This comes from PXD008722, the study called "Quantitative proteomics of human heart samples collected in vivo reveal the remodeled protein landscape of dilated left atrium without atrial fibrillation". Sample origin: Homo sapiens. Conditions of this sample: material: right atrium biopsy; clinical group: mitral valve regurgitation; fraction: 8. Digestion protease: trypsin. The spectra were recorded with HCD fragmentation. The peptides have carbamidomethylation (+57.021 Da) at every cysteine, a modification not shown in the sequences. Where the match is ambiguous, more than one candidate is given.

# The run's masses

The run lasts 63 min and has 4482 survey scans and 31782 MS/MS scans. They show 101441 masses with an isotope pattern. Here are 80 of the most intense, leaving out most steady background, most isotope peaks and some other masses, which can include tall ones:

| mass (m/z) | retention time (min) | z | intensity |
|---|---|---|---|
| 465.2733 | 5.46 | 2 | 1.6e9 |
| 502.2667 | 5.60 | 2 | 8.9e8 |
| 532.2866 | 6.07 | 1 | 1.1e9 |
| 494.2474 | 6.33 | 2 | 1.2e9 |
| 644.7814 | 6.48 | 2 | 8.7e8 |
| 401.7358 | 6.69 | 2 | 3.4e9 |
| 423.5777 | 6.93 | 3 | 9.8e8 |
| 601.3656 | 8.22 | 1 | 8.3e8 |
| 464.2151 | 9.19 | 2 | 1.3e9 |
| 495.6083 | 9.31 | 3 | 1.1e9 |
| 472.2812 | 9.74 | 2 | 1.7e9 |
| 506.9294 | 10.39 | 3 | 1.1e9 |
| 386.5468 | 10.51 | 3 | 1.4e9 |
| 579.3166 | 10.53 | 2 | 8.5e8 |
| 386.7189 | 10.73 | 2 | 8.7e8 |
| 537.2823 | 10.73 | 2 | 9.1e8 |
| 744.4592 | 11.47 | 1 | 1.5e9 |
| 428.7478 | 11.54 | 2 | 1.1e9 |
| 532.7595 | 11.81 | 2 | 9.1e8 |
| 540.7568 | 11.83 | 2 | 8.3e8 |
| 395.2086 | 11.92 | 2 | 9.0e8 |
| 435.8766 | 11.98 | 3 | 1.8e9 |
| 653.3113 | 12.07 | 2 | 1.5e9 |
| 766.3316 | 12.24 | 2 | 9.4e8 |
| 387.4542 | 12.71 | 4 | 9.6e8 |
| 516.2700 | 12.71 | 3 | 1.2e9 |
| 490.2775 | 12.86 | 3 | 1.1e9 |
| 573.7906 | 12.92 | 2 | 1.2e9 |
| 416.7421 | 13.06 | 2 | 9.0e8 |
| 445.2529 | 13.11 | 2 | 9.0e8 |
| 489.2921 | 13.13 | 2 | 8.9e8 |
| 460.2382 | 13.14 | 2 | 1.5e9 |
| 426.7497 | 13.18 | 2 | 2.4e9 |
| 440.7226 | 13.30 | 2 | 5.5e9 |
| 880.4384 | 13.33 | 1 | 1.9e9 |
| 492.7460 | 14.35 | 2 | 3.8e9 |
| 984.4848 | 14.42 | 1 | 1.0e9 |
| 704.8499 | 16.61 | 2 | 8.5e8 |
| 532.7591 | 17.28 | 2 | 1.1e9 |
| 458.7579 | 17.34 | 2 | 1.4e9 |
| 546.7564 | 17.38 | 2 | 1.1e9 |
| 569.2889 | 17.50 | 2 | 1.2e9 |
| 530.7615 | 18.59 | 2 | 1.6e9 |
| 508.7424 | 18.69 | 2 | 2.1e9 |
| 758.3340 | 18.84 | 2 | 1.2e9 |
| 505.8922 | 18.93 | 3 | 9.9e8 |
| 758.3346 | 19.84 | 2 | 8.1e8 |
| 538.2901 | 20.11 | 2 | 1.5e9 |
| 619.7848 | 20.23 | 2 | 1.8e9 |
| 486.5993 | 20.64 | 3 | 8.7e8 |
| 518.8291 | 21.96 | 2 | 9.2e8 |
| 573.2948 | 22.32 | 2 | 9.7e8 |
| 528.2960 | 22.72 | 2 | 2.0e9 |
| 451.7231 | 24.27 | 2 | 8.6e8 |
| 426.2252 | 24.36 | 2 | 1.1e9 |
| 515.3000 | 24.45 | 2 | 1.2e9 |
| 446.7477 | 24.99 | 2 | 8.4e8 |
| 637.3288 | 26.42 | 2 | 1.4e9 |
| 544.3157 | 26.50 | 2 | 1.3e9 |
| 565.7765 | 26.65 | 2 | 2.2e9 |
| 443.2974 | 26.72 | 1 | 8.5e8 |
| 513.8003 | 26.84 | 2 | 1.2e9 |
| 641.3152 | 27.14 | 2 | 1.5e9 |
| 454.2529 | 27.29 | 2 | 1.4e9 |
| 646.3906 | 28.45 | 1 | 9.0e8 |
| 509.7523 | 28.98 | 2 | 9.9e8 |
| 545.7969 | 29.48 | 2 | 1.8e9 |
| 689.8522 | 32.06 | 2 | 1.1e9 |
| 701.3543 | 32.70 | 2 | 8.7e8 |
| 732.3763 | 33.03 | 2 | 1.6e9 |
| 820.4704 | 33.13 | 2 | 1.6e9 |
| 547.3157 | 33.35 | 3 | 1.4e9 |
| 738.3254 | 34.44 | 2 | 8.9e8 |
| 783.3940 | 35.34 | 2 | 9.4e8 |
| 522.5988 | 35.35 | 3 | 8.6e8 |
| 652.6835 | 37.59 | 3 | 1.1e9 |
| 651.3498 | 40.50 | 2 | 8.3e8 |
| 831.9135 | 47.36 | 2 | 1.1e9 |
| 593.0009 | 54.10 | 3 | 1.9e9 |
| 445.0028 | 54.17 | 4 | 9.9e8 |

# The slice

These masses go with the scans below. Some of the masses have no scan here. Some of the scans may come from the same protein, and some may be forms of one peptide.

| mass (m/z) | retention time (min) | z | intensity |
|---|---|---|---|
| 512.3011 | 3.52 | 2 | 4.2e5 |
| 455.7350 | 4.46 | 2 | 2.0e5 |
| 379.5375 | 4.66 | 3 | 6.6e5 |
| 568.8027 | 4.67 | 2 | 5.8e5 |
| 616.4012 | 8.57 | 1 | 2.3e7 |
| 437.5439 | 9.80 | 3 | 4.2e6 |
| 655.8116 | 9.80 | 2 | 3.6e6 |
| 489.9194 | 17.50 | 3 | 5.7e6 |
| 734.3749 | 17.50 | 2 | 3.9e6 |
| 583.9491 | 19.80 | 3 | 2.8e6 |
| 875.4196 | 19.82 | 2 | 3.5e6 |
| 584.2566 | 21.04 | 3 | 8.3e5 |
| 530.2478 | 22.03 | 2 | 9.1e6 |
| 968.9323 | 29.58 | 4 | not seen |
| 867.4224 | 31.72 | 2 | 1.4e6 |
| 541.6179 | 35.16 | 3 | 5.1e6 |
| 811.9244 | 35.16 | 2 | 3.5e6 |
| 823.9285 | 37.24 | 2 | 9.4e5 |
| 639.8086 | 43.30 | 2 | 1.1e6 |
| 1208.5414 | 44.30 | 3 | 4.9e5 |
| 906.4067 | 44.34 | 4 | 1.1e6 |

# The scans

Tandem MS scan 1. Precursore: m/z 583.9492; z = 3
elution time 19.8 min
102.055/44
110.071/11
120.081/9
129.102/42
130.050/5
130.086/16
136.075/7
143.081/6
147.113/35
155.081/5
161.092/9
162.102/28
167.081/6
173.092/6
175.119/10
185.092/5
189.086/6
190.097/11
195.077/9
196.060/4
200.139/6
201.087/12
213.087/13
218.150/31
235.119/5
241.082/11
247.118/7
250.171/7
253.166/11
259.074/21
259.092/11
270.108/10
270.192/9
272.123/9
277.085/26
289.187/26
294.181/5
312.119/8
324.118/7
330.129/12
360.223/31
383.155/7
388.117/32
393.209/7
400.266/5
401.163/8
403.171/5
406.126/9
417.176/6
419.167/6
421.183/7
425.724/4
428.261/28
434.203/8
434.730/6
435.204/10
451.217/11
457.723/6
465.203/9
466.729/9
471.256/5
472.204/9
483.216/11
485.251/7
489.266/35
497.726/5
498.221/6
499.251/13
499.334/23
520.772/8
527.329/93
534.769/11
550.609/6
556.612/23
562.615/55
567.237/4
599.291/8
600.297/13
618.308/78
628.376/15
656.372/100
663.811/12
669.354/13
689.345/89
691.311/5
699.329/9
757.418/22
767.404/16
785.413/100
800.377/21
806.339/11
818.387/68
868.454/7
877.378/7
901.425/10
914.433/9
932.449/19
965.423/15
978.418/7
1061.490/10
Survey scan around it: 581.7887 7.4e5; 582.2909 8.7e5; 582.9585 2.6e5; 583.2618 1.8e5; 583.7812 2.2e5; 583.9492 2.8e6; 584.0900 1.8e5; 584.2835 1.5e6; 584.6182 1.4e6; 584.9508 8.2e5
Fragment assignments:
147.11: y1
218.15: y2
289.19: y3
360.22: y4
489.27: y5
618.31: y6
689.35: y7
818.39: y8
965.42: y9
483.22: y9++
270.19: b2
428.26: b4
527.33: b5
656.37: b6
785.41: b7
393.21: b7++
932.45: b8
466.73: b8++
1061.49: b9
129.10: y1-H2O
130.09: y1-NH3
200.14: y2-H2O
471.26: y5-H2O
600.30: y6-H2O
800.38: y8-H2O
901.43: y9-CH4SO
451.22: y9-CH4SO++
253.17: b2-NH3
767.40: b7-H2O
868.45: b8-CH4SO
914.43: b8-H2O
457.72: b8-H2O++
400.27: a4
499.33: a5
628.38: a6
757.42: a7
562.62: p-CH4SO+++
143.08: int AA
173.09: int EA-CO
201.09: int EA
241.08: int EE-H2O
259.07: int EM[Oxidation]-H2O
259.09: int EE
272.12: int EAA
277.09: int EM[Oxidation]
312.12: int EAE-H2O
330.13: int EAE
388.12: int EEM[Oxidation]-H2O
401.16: int AEEA
406.13: int EEM[Oxidation]
102.06: imm E
Call: LRSAVEEM[Oxidation]EAEEAAAK
Conf.: firm

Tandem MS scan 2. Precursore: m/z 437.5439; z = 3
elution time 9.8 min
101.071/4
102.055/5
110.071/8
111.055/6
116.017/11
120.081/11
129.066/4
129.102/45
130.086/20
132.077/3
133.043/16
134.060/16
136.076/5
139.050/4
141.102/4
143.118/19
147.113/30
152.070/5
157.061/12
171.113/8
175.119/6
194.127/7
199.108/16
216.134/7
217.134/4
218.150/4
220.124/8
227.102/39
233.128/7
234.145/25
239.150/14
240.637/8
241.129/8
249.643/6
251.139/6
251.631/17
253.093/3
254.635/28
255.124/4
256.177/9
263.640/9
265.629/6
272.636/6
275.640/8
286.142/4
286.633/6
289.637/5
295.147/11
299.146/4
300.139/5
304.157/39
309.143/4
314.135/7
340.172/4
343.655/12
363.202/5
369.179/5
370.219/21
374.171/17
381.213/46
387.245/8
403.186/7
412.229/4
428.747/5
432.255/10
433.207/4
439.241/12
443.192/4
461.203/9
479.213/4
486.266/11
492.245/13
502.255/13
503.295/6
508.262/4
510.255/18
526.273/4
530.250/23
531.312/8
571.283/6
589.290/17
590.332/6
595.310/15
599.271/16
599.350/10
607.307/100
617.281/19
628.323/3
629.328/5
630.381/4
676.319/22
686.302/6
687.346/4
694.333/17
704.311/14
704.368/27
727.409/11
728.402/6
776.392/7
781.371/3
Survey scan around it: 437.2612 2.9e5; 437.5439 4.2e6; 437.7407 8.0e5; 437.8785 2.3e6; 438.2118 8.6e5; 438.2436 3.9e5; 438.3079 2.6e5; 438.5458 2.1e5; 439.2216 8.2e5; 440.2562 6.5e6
Fragment assignments:
147.11: y1
234.15: y2
381.21: y3
510.26: y4
607.31: y5
304.16: y5++
694.33: y6
781.37: y7
256.18: b2
370.22: b3
530.25: b4
265.63: b4++
617.28: b5
309.14: b5++
704.31: b6
129.10: y1-H2O
130.09: y1-NH3
216.13: y2-H2O
363.20: y3-H2O
492.25: y4-H2O
239.15: b2-NH3
120.08: b2-NH3++
599.27: b5-H2O
300.14: b5-H2O++
686.30: b6-H2O
343.66: b6-H2O++
502.26: a4
589.29: a5
676.32: a6
199.11: int PE-CO
227.10: int PE
314.14: int SPE
374.17: int PEF
461.20: int SPEF
102.06: imm E
133.04: imm C(cam)
Call: VRNCSSPEFSK
Conf.: firm

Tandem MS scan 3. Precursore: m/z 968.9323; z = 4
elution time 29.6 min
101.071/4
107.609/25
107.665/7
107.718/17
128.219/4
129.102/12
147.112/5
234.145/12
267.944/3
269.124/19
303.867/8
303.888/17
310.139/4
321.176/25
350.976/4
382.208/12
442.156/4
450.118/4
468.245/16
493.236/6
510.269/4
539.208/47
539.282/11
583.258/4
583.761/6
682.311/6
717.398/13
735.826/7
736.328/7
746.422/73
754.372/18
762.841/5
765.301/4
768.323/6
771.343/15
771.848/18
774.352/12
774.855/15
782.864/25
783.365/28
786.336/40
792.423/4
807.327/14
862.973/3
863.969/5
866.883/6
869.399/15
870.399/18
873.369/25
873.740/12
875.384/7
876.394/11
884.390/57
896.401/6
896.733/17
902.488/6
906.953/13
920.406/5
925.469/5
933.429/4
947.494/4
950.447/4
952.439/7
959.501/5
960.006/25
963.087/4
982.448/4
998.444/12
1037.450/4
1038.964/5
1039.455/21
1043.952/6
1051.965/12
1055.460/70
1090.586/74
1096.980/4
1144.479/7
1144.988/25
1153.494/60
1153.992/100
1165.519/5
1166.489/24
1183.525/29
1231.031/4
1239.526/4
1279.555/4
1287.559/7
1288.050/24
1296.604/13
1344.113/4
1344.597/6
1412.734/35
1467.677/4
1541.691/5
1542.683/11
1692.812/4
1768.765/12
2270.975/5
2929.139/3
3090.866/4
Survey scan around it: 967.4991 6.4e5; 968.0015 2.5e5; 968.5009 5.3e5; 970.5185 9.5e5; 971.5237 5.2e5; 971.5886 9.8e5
Fragment assignments:
147.11: y1
234.15: y2
321.18: y3
468.25: y4
539.28: y5
754.37: y7
869.40: y8
998.44: y9
1055.46: y10
1183.53: y11
1296.60: y12
1467.68: y14
782.86: y15++
1051.97: y21++
1542.68: y31++
786.34: b8
873.37: b9
735.83: b15++
1541.69: b16
771.34: b16++
884.39: b18++
1038.96: b21++
1153.49: b24++
1287.56: b27++
896.40: b28+++
1039.46: b32+++
129.10: y1-H2O
1037.45: y10-H2O
1165.52: y11-H2O
1166.49: y11-NH3
583.26: y11-H2O++
774.35: y15-NH3++
768.32: b8-H2O
875.38: b18-H2O++
1144.48: b24-H2O++
1144.99: b24-NH3++
269.12: int PGN
310.14: int PPD
382.21: int PGNL
442.16: int PDGGD
510.27: int PGNLQ
539.21: int PPDGGD
101.07: imm Q
583.76: y11-H2O++ 13C
736.33: b15++ 13C
771.85: b16++ 13C
774.86: y15-NH3++ 13C
783.37: y15++ 13C
870.40: y8 13C
896.73: b28+++ 13C
1153.99: b24++ 13C
1288.05: b27++ 13C
Call: EGSRSPGDSPGGKEEAPEPPDGGDPGNLQGEDSQAFSSK picked at isotope +3
Conf.: firm

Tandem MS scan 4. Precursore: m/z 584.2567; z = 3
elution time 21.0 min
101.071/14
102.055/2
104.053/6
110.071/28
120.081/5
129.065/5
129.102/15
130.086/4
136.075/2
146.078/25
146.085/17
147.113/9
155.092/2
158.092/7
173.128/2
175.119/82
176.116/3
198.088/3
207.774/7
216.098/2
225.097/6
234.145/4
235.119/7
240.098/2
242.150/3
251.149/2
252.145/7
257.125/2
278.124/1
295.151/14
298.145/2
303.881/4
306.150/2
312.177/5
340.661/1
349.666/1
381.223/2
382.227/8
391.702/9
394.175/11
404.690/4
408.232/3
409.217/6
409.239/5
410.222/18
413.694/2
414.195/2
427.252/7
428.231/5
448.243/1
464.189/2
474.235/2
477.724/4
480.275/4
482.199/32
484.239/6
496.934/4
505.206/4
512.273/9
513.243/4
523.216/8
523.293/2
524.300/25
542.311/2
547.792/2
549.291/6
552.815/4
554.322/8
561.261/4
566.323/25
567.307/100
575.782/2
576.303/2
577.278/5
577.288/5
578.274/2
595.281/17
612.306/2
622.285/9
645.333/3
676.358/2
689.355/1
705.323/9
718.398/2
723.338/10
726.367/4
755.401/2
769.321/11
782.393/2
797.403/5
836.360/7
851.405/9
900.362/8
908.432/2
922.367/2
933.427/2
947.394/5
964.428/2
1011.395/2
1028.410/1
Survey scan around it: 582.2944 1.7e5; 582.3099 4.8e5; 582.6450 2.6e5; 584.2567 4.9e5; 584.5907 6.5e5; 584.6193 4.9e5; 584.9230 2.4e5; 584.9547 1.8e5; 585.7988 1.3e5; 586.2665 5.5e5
Fragment assignments:
147.11: y1
234.15: y2
394.18: y3
523.22: y4
622.29: y5
769.32: y6
900.36: y7
1028.41: y8
225.10: b2
482.20: b5
595.28: b6
298.15: b6++
723.34: b7
851.41: b8
129.10: y1-H2O
130.09: y1-NH3
505.21: y4-H2O
836.36: y7-CH4SO
1011.40: y8-NH3
278.12: b3-H2O
464.19: b5-H2O
577.28: b6-H2O
705.32: b7-H2O
964.43: b9-H2O
198.09: int SAG-H2O
216.10: int SAG
101.07: imm Q
102.06: imm E
104.05: imm M
110.07: imm H
Call: HSAGELQQMM[Oxidation]VECSK
Conf.: firm

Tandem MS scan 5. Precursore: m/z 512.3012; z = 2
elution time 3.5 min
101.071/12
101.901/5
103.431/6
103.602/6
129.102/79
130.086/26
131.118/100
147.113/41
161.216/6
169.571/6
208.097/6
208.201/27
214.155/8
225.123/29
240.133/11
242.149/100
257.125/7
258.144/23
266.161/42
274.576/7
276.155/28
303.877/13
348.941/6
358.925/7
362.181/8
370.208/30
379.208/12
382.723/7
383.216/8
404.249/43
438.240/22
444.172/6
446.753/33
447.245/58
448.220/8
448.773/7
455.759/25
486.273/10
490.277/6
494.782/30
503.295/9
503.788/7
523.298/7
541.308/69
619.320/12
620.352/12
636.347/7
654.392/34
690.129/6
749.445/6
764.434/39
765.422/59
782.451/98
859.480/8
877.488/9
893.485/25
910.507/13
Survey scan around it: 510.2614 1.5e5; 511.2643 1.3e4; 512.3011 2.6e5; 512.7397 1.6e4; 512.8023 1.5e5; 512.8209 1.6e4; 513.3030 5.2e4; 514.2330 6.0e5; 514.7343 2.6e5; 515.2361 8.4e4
Fragment assignments:
147.11: y1
276.16: y2
404.25: y3
541.31: y4
654.39: y5
782.45: y6
910.51: y7
455.76: y7++
242.15: b2
370.21: b3
620.35: b5
877.49: b7
129.10: y1-H2O
130.09: y1-NH3
258.14: y2-H2O
523.30: y4-H2O
764.43: y6-H2O
765.42: y6-NH3
382.72: y6-H2O++
383.22: y6-NH3++
893.49: y7-NH3
446.75: y7-H2O++
447.25: y7-NH3++
225.12: b2-NH3
859.48: b7-H2O
214.16: a2
503.30: p-H2O++
503.79: p-NH3++
257.13: int QQ
266.16: int HK
379.21: int QLH
101.07: imm Q
Call: LQQLHKEK
Conf.: firm

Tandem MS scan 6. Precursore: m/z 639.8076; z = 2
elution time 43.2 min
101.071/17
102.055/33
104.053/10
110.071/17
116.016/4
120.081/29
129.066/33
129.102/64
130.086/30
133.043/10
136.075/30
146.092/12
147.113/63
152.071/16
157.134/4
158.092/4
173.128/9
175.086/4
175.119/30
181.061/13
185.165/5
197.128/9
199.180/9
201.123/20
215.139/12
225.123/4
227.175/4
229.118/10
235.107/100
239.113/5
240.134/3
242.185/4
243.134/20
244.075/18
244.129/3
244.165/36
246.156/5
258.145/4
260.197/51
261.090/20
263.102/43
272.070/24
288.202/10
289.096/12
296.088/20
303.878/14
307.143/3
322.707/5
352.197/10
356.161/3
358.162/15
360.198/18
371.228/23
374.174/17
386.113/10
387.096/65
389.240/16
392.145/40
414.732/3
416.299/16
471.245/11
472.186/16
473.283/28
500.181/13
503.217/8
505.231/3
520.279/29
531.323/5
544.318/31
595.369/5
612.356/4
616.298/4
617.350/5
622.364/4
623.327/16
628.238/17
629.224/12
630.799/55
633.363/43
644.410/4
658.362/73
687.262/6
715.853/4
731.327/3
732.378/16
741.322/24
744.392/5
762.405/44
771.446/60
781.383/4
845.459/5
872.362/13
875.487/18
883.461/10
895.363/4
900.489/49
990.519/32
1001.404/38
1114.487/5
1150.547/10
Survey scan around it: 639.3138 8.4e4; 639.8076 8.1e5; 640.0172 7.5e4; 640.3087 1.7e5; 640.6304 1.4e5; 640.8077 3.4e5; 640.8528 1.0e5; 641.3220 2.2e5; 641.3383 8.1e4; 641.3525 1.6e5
Fragment assignments:
147.11: y1
260.20: y2
389.24: y3
520.28: y4
633.36: y5
762.41: y6
875.49: y7
990.52: y8
1150.55: y9
289.10: b2
129.10: y1-H2O
130.09: y1-NH3
242.19: y2-H2O
371.23: y3-H2O
744.39: y6-H2O
272.07: b2-NH3
386.11: b3-H2O
387.10: b3-NH3
500.18: b4-NH3
628.24: b5-H2O
629.22: b5-NH3
741.32: b6-H2O
872.36: b7-H2O
1001.40: b8-H2O
1114.49: b9-H2O
101.07: a1
630.80: p-H2O++
356.16: int EIM-H2O
358.16: int DLE
374.17: int EIM
471.25: int DLEI
503.22: int EIME
102.06: imm E
104.05: imm M
133.04: imm C(cam)
Call: QCDLEIMEIK
Conf.: firm

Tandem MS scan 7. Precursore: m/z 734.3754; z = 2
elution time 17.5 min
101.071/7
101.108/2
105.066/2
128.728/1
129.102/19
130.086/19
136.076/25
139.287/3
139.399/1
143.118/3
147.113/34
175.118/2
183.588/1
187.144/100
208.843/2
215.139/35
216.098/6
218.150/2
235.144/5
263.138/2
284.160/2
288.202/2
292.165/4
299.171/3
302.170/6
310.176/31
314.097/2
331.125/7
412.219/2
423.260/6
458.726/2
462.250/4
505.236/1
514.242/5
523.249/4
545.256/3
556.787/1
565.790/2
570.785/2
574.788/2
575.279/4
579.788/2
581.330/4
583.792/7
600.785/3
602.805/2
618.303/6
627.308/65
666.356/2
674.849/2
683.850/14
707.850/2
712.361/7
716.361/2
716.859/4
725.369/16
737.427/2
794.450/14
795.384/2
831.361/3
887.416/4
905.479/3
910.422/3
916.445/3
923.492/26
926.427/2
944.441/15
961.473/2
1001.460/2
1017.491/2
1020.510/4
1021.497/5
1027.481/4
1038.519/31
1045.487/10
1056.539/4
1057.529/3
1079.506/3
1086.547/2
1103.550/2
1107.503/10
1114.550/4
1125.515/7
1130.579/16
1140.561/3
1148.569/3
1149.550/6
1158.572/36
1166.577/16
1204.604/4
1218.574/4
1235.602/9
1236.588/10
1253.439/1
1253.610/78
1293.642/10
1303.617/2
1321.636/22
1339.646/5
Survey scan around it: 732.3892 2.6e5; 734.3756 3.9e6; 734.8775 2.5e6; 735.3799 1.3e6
Fragment assignments:
147.11: y1
310.18: y2
423.26: y3
581.33: y5
737.43: y6
794.45: y7
923.49: y8
462.25: y8++
1038.52: y9
1166.58: y10
583.79: y10++
1253.61: y11
627.31: y11++
683.85: y12++
215.14: b2
302.17: b3
545.26: b5
887.42: b8
944.44: b9
1045.49: b10
523.25: b10++
1158.57: b11
579.79: b11++
1321.64: b12
129.10: y1-H2O
130.09: y1-NH3
292.17: y2-H2O
905.48: y8-H2O
1020.51: y9-H2O
1021.50: y9-NH3
1148.57: y10-H2O
1149.55: y10-NH3
574.79: y10-H2O++
575.28: y10-NH3++
1235.60: y11-H2O
1236.59: y11-NH3
618.30: y11-H2O++
674.85: y12-H2O++
284.16: b3-H2O
412.22: b4-H2O
926.43: b9-H2O
1027.48: b10-H2O
514.24: b10-H2O++
1140.56: b11-H2O
570.79: b11-H2O++
1303.62: b12-H2O
187.14: a2
916.45: a9
1017.49: a10
1130.58: a11
1293.64: a12
725.37: p-H2O++
216.10: int SQ
331.13: int SQD
101.07: imm Q
101.11: imm K
136.08: imm Y
Call: TLSQDEGRGTLYK
Conf.: firm

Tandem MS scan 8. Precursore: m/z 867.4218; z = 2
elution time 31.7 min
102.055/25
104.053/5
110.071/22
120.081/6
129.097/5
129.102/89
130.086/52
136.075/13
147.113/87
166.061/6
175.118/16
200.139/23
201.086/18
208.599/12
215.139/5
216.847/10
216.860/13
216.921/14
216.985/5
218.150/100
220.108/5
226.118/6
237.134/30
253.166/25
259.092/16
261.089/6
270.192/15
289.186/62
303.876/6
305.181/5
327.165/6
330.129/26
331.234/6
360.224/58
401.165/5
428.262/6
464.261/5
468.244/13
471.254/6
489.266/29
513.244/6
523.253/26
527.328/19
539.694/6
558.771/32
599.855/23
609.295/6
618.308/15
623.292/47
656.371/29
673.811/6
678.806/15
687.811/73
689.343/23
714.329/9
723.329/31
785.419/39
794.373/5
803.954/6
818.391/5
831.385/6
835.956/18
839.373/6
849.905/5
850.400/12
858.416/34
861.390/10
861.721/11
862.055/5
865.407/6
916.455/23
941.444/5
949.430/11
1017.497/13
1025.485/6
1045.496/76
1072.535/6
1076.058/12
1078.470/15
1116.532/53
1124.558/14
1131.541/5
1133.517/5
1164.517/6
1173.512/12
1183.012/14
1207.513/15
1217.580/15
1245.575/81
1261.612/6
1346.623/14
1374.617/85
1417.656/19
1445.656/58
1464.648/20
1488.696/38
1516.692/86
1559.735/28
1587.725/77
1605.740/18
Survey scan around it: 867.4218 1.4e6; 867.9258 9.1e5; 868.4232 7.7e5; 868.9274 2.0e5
Relative to scan 1, this peptide measures about 16.00 Da lighter. The peaks in common include that scan's y1, y2, y3, y4, y5, y6, y7 and y8. Shifted by that mass: scan 1's b8 to 916.46, b9 to 1045.50, y9 to 949.43.
Fragment assignments:
147.11: y1
218.15: y2
289.19: y3
360.22: y4
489.27: y5
618.31: y6
689.34: y7
818.39: y8
949.43: y9
1078.47: y10
1207.51: y11
1464.65: y14
270.19: b2
428.26: b4
527.33: b5
656.37: b6
785.42: b7
916.46: b8
1045.50: b9
523.25: b9++
1116.53: b10
558.77: b10++
1245.58: b11
623.29: b11++
1374.62: b12
687.81: b12++
1445.66: b13
723.33: b13++
1516.69: b14
1587.73: b15
794.37: b15++
129.10: y1-H2O
130.09: y1-NH3
200.14: y2-H2O
471.25: y5-H2O
253.17: b2-NH3
678.81: b12-H2O++
714.33: b13-H2O++
1017.50: a9
1217.58: a11
1346.62: a12
1417.66: a13
1488.70: a14
1559.74: a15
858.42: p-H2O++
201.09: int EA
259.09: int EE
261.09: int EM
330.13: int EAE
401.17: int AEEA
102.06: imm E
104.05: imm M
Call: LRSAVEEMEAEEAAAK
Conf.: firm

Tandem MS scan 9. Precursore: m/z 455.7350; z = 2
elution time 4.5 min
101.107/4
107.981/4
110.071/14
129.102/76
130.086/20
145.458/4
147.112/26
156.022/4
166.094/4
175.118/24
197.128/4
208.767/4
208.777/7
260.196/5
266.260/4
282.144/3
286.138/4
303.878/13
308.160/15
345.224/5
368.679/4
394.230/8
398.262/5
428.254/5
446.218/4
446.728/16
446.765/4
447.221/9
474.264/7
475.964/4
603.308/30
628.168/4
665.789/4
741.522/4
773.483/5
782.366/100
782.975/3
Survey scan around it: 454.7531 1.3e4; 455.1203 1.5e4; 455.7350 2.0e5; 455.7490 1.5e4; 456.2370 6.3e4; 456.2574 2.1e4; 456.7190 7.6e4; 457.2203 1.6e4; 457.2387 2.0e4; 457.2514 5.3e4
Fragment assignments: nothing assigned
Call: not identified

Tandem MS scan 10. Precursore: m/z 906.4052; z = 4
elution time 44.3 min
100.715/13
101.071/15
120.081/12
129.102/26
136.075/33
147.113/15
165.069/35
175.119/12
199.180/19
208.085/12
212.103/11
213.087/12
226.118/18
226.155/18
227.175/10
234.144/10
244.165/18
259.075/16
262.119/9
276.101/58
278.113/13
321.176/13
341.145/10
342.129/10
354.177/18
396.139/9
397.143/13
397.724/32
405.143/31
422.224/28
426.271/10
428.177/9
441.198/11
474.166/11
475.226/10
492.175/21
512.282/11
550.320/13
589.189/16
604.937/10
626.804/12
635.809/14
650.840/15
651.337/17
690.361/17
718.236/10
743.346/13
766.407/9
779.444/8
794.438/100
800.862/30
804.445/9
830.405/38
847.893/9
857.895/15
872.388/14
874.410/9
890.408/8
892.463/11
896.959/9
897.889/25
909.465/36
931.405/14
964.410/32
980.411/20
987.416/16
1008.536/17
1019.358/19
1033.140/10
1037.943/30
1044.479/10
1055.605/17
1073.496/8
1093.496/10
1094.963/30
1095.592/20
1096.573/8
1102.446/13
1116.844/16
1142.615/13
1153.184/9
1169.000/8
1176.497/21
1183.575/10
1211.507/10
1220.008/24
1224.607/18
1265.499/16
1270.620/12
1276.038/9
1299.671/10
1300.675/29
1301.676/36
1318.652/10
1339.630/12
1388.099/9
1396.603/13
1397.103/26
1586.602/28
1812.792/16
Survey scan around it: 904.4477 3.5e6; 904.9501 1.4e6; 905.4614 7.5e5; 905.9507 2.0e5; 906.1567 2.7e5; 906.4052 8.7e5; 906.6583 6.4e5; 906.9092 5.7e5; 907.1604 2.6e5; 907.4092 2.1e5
Fragment assignments:
147.11: y1
234.14: y2
321.18: y3
422.22: y4
550.32: y5
794.44: y7
397.72: y7++
909.47: y8
1008.54: y9
1224.61: y11
1339.63: y12
800.86: y14++
1812.79: y16
604.94: y16+++
964.41: y17++
1037.94: y18++
1094.96: y19++
1176.50: y20++
1220.01: y21++
1396.60: y24++
931.41: y24+++
276.10: b2
405.14: b3
492.18: b4
830.41: b7
1183.58: b10
635.81: b11++
847.89: b14++
129.10: y1-H2O
897.89: y16-H2O++
1211.51: y21-NH3++
1388.10: y24-NH3++
212.10: b2-CH4SO
259.08: b2-NH3
341.15: b3-CH4SO
428.18: b4-CH4SO
474.17: b4-H2O
766.41: b7-CH4SO
626.80: b11-H2O++
213.09: int DP
226.12: int PQ
226.16: int PK
262.12: int NF
278.11: int YN
354.18: int PQQ
426.27: int SPKL
589.19: int PDTCD
718.24: int PDTCDE
101.07: imm Q
120.08: imm F
136.08: imm Y
1397.10: y24++ 13C
Call: M[Oxidation]QESPKLPQQSYNFDPDTCDESVDPFKTSSK picked at isotope +1
Conf.: firm

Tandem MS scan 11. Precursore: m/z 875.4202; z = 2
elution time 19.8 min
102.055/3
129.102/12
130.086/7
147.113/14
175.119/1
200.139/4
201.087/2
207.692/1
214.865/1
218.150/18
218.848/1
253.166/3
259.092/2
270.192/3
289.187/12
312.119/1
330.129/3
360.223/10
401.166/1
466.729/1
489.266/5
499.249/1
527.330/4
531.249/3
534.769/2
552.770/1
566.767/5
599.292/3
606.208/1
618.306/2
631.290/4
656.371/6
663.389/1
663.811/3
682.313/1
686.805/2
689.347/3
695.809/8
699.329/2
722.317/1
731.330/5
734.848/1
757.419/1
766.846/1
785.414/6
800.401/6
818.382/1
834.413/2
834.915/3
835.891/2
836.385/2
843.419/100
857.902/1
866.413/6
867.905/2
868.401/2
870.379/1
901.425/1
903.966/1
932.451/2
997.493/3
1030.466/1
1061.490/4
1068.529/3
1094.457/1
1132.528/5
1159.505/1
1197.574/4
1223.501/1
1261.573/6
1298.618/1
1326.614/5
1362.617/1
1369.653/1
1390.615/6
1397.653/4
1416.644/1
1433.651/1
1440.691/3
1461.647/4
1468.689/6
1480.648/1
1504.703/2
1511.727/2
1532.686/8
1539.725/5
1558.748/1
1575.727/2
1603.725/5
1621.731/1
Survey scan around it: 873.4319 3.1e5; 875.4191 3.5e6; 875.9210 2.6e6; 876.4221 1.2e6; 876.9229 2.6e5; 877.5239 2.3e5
The same neutral mass as scan 1, in a different charge state and at about the same time. Recurring here: scan 1's y1, y2, y3, y4, y5, y6, y7 and y8.
Fragment assignments:
147.11: y1
218.15: y2
289.19: y3
360.22: y4
489.27: y5
618.31: y6
689.35: y7
818.38: y8
1094.46: y10
1223.50: y11
1480.65: y14
270.19: b2
527.33: b5
656.37: b6
785.41: b7
932.45: b8
466.73: b8++
1061.49: b9
531.25: b9++
1132.53: b10
566.77: b10++
1261.57: b11
631.29: b11++
1390.62: b12
695.81: b12++
1461.65: b13
731.33: b13++
1532.69: b14
766.85: b14++
1603.73: b15
129.10: y1-H2O
130.09: y1-NH3
200.14: y2-H2O
901.43: y9-CH4SO
1030.47: y10-CH4SO
1159.51: y11-CH4SO
1416.64: y14-CH4SO
253.17: b2-NH3
997.49: b9-CH4SO
1068.53: b10-CH4SO
1197.57: b11-CH4SO
1326.61: b12-CH4SO
686.81: b12-H2O++
1397.65: b13-CH4SO
722.32: b13-H2O++
1468.69: b14-CH4SO
1539.73: b15-CH4SO
757.42: a7
1362.62: a12
1433.65: a13
1575.73: a15
843.42: p-CH4SO++
866.41: p-H2O++
201.09: int EA
259.09: int EE
312.12: int EAE-H2O
330.13: int EAE
401.17: int AEEA
102.06: imm E
Call: LRSAVEEM[Oxidation]EAEEAAAK
Conf.: firm

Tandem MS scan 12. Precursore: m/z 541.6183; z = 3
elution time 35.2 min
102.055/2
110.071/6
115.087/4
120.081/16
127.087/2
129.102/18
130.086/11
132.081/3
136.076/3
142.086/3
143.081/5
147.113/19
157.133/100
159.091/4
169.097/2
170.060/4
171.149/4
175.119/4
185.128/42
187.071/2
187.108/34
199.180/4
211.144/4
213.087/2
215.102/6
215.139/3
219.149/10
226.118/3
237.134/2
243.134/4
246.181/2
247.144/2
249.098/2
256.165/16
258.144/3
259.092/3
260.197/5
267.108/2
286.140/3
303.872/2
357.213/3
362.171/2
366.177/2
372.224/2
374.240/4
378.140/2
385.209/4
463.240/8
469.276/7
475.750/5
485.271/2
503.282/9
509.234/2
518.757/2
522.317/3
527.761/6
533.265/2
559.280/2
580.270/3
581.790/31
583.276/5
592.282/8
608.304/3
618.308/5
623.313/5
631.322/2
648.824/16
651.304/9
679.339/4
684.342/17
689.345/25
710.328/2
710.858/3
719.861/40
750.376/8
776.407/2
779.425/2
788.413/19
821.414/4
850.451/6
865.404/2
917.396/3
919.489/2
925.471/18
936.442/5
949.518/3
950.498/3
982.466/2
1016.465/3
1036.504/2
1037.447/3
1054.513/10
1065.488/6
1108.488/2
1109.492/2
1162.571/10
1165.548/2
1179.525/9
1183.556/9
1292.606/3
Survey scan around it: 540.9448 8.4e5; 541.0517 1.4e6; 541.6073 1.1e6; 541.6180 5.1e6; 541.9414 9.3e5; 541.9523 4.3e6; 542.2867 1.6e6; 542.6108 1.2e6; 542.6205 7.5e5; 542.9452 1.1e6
Fragment assignments:
147.11: y1
260.20: y2
374.24: y3
503.28: y4
618.31: y5
689.35: y6
788.41: y7
925.47: y8
463.24: y8++
1054.51: y9
527.76: y9++
1183.56: y10
592.28: y10++
648.82: y11++
684.34: y12++
719.86: y13++
776.41: y14++
185.13: b2
256.17: b3
129.10: y1-H2O
130.09: y1-NH3
357.21: y3-NH3
485.27: y4-H2O
1036.50: y9-H2O
518.76: y9-H2O++
1165.55: y10-H2O
583.28: y10-H2O++
710.86: y13-H2O++
157.13: a2
115.09: int AA-CO
143.08: int AA
187.07: int AD
215.14: int LE-CO
237.13: int HV
243.13: int LE
249.10: int EH-H2O
259.09: int EE
267.11: int EH
286.14: int VAD
366.18: int EHV
385.21: int AALE
509.23: int LEEH
102.06: imm E
110.07: imm H
Call: ALAALEEHVADENLK
Conf.: firm

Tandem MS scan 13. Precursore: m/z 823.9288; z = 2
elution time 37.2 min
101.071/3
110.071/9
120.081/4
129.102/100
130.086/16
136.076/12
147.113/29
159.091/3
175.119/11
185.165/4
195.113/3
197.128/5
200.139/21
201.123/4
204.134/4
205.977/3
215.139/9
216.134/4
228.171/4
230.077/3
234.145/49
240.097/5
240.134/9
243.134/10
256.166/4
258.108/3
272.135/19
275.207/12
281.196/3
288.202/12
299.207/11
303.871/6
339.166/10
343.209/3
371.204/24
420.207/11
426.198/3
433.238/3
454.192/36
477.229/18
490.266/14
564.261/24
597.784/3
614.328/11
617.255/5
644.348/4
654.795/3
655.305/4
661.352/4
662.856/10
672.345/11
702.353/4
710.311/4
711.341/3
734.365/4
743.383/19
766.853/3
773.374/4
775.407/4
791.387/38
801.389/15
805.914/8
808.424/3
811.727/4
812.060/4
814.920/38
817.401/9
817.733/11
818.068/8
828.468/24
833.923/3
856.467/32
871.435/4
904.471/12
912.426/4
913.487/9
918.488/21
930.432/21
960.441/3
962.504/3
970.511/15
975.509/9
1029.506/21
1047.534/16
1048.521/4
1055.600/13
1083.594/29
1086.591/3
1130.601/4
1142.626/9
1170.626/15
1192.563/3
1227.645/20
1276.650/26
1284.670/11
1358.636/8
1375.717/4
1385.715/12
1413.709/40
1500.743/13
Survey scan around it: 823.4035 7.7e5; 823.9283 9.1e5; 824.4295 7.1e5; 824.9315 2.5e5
Fragment assignments:
147.11: y1
234.15: y2
420.21: y4
477.23: y5
564.26: y6
734.37: y8
791.39: y9
904.47: y10
975.51: y11
1276.65: y14
1375.72: y15
272.14: b2
371.20: b3
672.35: b6
743.38: b7
856.47: b8
913.49: b9
970.51: b10
1083.59: b11
1170.63: b12
1227.65: b13
614.33: b13++
1284.67: b14
1413.71: b15
1500.74: b16
129.10: y1-H2O
130.09: y1-NH3
216.13: y2-H2O
773.37: y9-H2O
343.21: a3
644.35: a6
828.47: a8
1055.60: a11
1142.63: a12
1385.72: a15
814.92: p-H2O++
197.13: int VP
201.12: int LS
120.08: imm F
Call: RDVPGFAIGGLSGGESK
Conf.: firm

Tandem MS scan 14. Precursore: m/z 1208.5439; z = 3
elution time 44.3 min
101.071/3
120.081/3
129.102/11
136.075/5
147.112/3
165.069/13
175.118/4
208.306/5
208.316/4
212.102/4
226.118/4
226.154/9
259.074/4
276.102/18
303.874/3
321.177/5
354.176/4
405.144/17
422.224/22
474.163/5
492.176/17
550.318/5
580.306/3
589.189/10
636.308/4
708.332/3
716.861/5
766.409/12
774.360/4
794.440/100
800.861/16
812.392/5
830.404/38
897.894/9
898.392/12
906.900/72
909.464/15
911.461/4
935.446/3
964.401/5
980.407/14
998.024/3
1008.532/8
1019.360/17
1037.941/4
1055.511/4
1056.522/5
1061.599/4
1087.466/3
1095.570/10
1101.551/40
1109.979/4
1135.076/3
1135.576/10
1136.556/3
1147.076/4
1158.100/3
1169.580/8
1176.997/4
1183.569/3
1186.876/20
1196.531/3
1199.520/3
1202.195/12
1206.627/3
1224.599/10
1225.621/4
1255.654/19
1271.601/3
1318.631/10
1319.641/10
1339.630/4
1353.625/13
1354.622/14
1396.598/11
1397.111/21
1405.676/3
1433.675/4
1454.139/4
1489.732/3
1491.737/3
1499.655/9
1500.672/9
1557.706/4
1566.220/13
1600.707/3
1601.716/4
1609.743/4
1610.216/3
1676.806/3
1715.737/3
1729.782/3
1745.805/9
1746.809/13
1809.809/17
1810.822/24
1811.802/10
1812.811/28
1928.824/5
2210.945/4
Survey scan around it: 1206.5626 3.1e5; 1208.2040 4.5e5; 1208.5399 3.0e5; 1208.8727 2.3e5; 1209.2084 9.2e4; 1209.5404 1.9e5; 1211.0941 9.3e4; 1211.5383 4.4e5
Fragment assignments:
147.11: y1
321.18: y3
422.22: y4
550.32: y5
794.44: y7
909.46: y8
1008.53: y9
1095.57: y10
1224.60: y11
1339.63: y12
1499.66: y13
1600.71: y14
800.86: y14++
1715.74: y15
1812.81: y16
906.90: y16++
964.40: y17++
1037.94: y18++
1396.60: y24++
276.10: b2
405.14: b3
492.18: b4
830.40: b7
1055.51: b9
1183.57: b10
1433.68: b12
774.36: b13++
1809.81: b15
129.10: y1-H2O
897.89: y16-H2O++
898.39: y16-NH3++
212.10: b2-CH4SO
259.07: b2-NH3
474.16: b4-H2O
766.41: b7-CH4SO
812.39: b7-H2O
708.33: b12-H2O++
1745.81: b15-CH4SO
1405.68: a12
1202.20: p-NH3+++
226.12: int PQ
226.15: int PK
354.18: int PQQ
589.19: int PDTCD
101.07: imm Q
120.08: imm F
136.08: imm Y
1056.52: b9 13C
1397.11: y24++ 13C
1601.72: y14 13C
1746.81: b15-CH4SO 13C
1810.82: b15 13C
Call: M[Oxidation]QESPKLPQQSYNFDPDTCDESVDPFKTSSK picked at isotope +2
Conf.: firm

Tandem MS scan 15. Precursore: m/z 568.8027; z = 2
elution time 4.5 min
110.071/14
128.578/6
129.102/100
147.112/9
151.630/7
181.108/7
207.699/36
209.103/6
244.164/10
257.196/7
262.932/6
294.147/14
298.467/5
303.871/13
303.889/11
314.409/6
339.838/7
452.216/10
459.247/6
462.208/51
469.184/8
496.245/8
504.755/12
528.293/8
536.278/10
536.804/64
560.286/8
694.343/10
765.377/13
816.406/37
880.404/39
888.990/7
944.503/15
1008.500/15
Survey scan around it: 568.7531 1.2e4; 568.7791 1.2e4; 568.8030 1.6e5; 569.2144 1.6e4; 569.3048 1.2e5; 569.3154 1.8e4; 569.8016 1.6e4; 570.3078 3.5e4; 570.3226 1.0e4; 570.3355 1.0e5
Fragment assignments:
147.11: y1
294.15: y2
452.22: y4
694.34: y6
765.38: y7
880.40: y8
1008.50: y9
504.76: y9++
257.20: b2
129.10: y1-H2O
816.41: y8-CH4SO
944.50: y9-CH4SO
496.25: y9-NH3++
536.80: p-CH4SO++
560.29: p-NH3++
Call: KKDALESAM[Oxidation]K
Conf.: firm

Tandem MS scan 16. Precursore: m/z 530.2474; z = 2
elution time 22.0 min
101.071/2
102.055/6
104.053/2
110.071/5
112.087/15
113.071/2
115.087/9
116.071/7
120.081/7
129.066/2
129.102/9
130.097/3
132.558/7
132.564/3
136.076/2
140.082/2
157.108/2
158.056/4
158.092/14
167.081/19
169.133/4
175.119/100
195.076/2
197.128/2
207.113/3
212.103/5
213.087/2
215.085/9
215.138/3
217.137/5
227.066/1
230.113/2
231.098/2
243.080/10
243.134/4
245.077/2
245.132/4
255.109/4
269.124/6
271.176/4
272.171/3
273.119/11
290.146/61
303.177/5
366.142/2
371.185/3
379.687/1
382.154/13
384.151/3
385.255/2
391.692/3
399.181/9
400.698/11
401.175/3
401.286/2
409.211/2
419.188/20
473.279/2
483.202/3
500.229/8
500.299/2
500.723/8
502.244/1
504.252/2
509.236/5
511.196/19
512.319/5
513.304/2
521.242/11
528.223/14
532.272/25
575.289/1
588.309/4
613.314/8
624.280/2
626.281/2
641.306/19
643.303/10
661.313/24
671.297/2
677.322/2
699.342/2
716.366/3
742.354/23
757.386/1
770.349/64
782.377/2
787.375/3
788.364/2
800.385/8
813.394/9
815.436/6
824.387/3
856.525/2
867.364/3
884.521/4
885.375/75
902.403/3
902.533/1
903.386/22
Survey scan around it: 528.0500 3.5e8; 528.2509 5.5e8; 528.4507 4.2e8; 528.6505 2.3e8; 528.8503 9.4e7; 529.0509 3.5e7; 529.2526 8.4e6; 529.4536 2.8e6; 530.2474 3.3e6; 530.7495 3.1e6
Fragment assignments:
175.12: y1
290.15: y2
419.19: y3
532.27: y4
661.31: y5
409.21: y6++
243.08: b2
399.18: b3
528.22: b4
641.31: b5
770.35: b6
885.38: b7
157.11: y1-H2O
158.09: y1-NH3
273.12: y2-NH3
401.18: y3-H2O
643.30: y5-H2O
800.39: y6-NH3
400.70: y6-NH3++
382.15: b3-NH3
511.20: b4-NH3
624.28: b5-NH3
867.36: b7-H2O
215.09: a2
371.19: a3
500.23: a4
613.31: a5
742.35: a6
521.24: p-H2O++
215.14: int EL-CO
227.07: int ED-H2O
243.13: int EL
245.08: int ED
101.07: imm Q
102.06: imm E
104.05: imm M
112.09: imm R-NH3
Call: [Gln->pyro-Glu]-QMRELEDR
Conf.: firm

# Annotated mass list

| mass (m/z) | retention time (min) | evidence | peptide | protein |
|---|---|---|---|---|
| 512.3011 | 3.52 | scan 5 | LQQLHKEK | PLEKHA5 |
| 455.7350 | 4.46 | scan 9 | no label | - |
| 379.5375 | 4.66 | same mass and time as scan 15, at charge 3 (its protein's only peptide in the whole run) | KKDALESAM[Oxidation]K | SEC16A (rests on one peptide) |
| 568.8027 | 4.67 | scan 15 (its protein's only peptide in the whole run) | KKDALESAM[Oxidation]K | SEC16A (rests on one peptide) |
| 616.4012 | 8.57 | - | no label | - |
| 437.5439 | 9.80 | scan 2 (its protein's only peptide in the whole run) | VRNCSSPEFSK | CPNE1 (rests on one peptide) |
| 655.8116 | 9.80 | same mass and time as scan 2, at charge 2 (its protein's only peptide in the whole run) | VRNCSSPEFSK | CPNE1 (rests on one peptide) |
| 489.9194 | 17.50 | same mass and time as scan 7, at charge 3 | TLSQDEGRGTLYK | PLEKHA5 |
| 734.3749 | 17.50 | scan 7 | TLSQDEGRGTLYK | PLEKHA5 |
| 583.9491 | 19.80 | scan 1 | LRSAVEEM[Oxidation]EAEEAAAK | DKK3 |
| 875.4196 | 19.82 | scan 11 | LRSAVEEM[Oxidation]EAEEAAAK | DKK3 |
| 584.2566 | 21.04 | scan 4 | HSAGELQQMM[Oxidation]VECSK | CPT2 |
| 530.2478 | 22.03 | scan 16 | [Gln->pyro-Glu]-QMRELEDR | DES |
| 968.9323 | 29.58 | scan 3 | EGSRSPGDSPGGKEEAPEPPDGGDPGNLQGEDSQAFSSK picked at isotope +3 | TACC2 |
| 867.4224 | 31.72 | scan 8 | LRSAVEEMEAEEAAAK | DKK3 |
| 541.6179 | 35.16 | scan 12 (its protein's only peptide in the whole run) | ALAALEEHVADENLK | OXLD1 (rests on one peptide) |
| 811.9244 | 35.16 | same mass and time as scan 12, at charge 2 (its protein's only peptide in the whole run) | ALAALEEHVADENLK | OXLD1 (rests on one peptide) |
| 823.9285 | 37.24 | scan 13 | RDVPGFAIGGLSGGESK | QTRT1 |
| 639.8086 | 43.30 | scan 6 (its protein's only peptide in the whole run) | QCDLEIMEIK | ITSN2 (rests on one peptide) |
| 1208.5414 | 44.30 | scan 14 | M[Oxidation]QESPKLPQQSYNFDPDTCDESVDPFKTSSK picked at isotope +2 | TACC2 |
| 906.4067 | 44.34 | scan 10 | M[Oxidation]QESPKLPQQSYNFDPDTCDESVDPFKTSSK picked at isotope +1 | TACC2 |

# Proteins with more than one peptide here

- Scans 3, 10 and 14: 2 peptides of Transforming acidic coiled-coil-containing protein 2 (TACC2, O95359). These scans cover residues 567-605 and 2356-2386 of its 2948 residues.
- Scans 5 and 7: 2 peptides of Pleckstrin homology domain-containing family A member 5 (PLEKHA5, Q9HAU0). These scans cover residues 615-627 and 656-663 of its 1116 residues.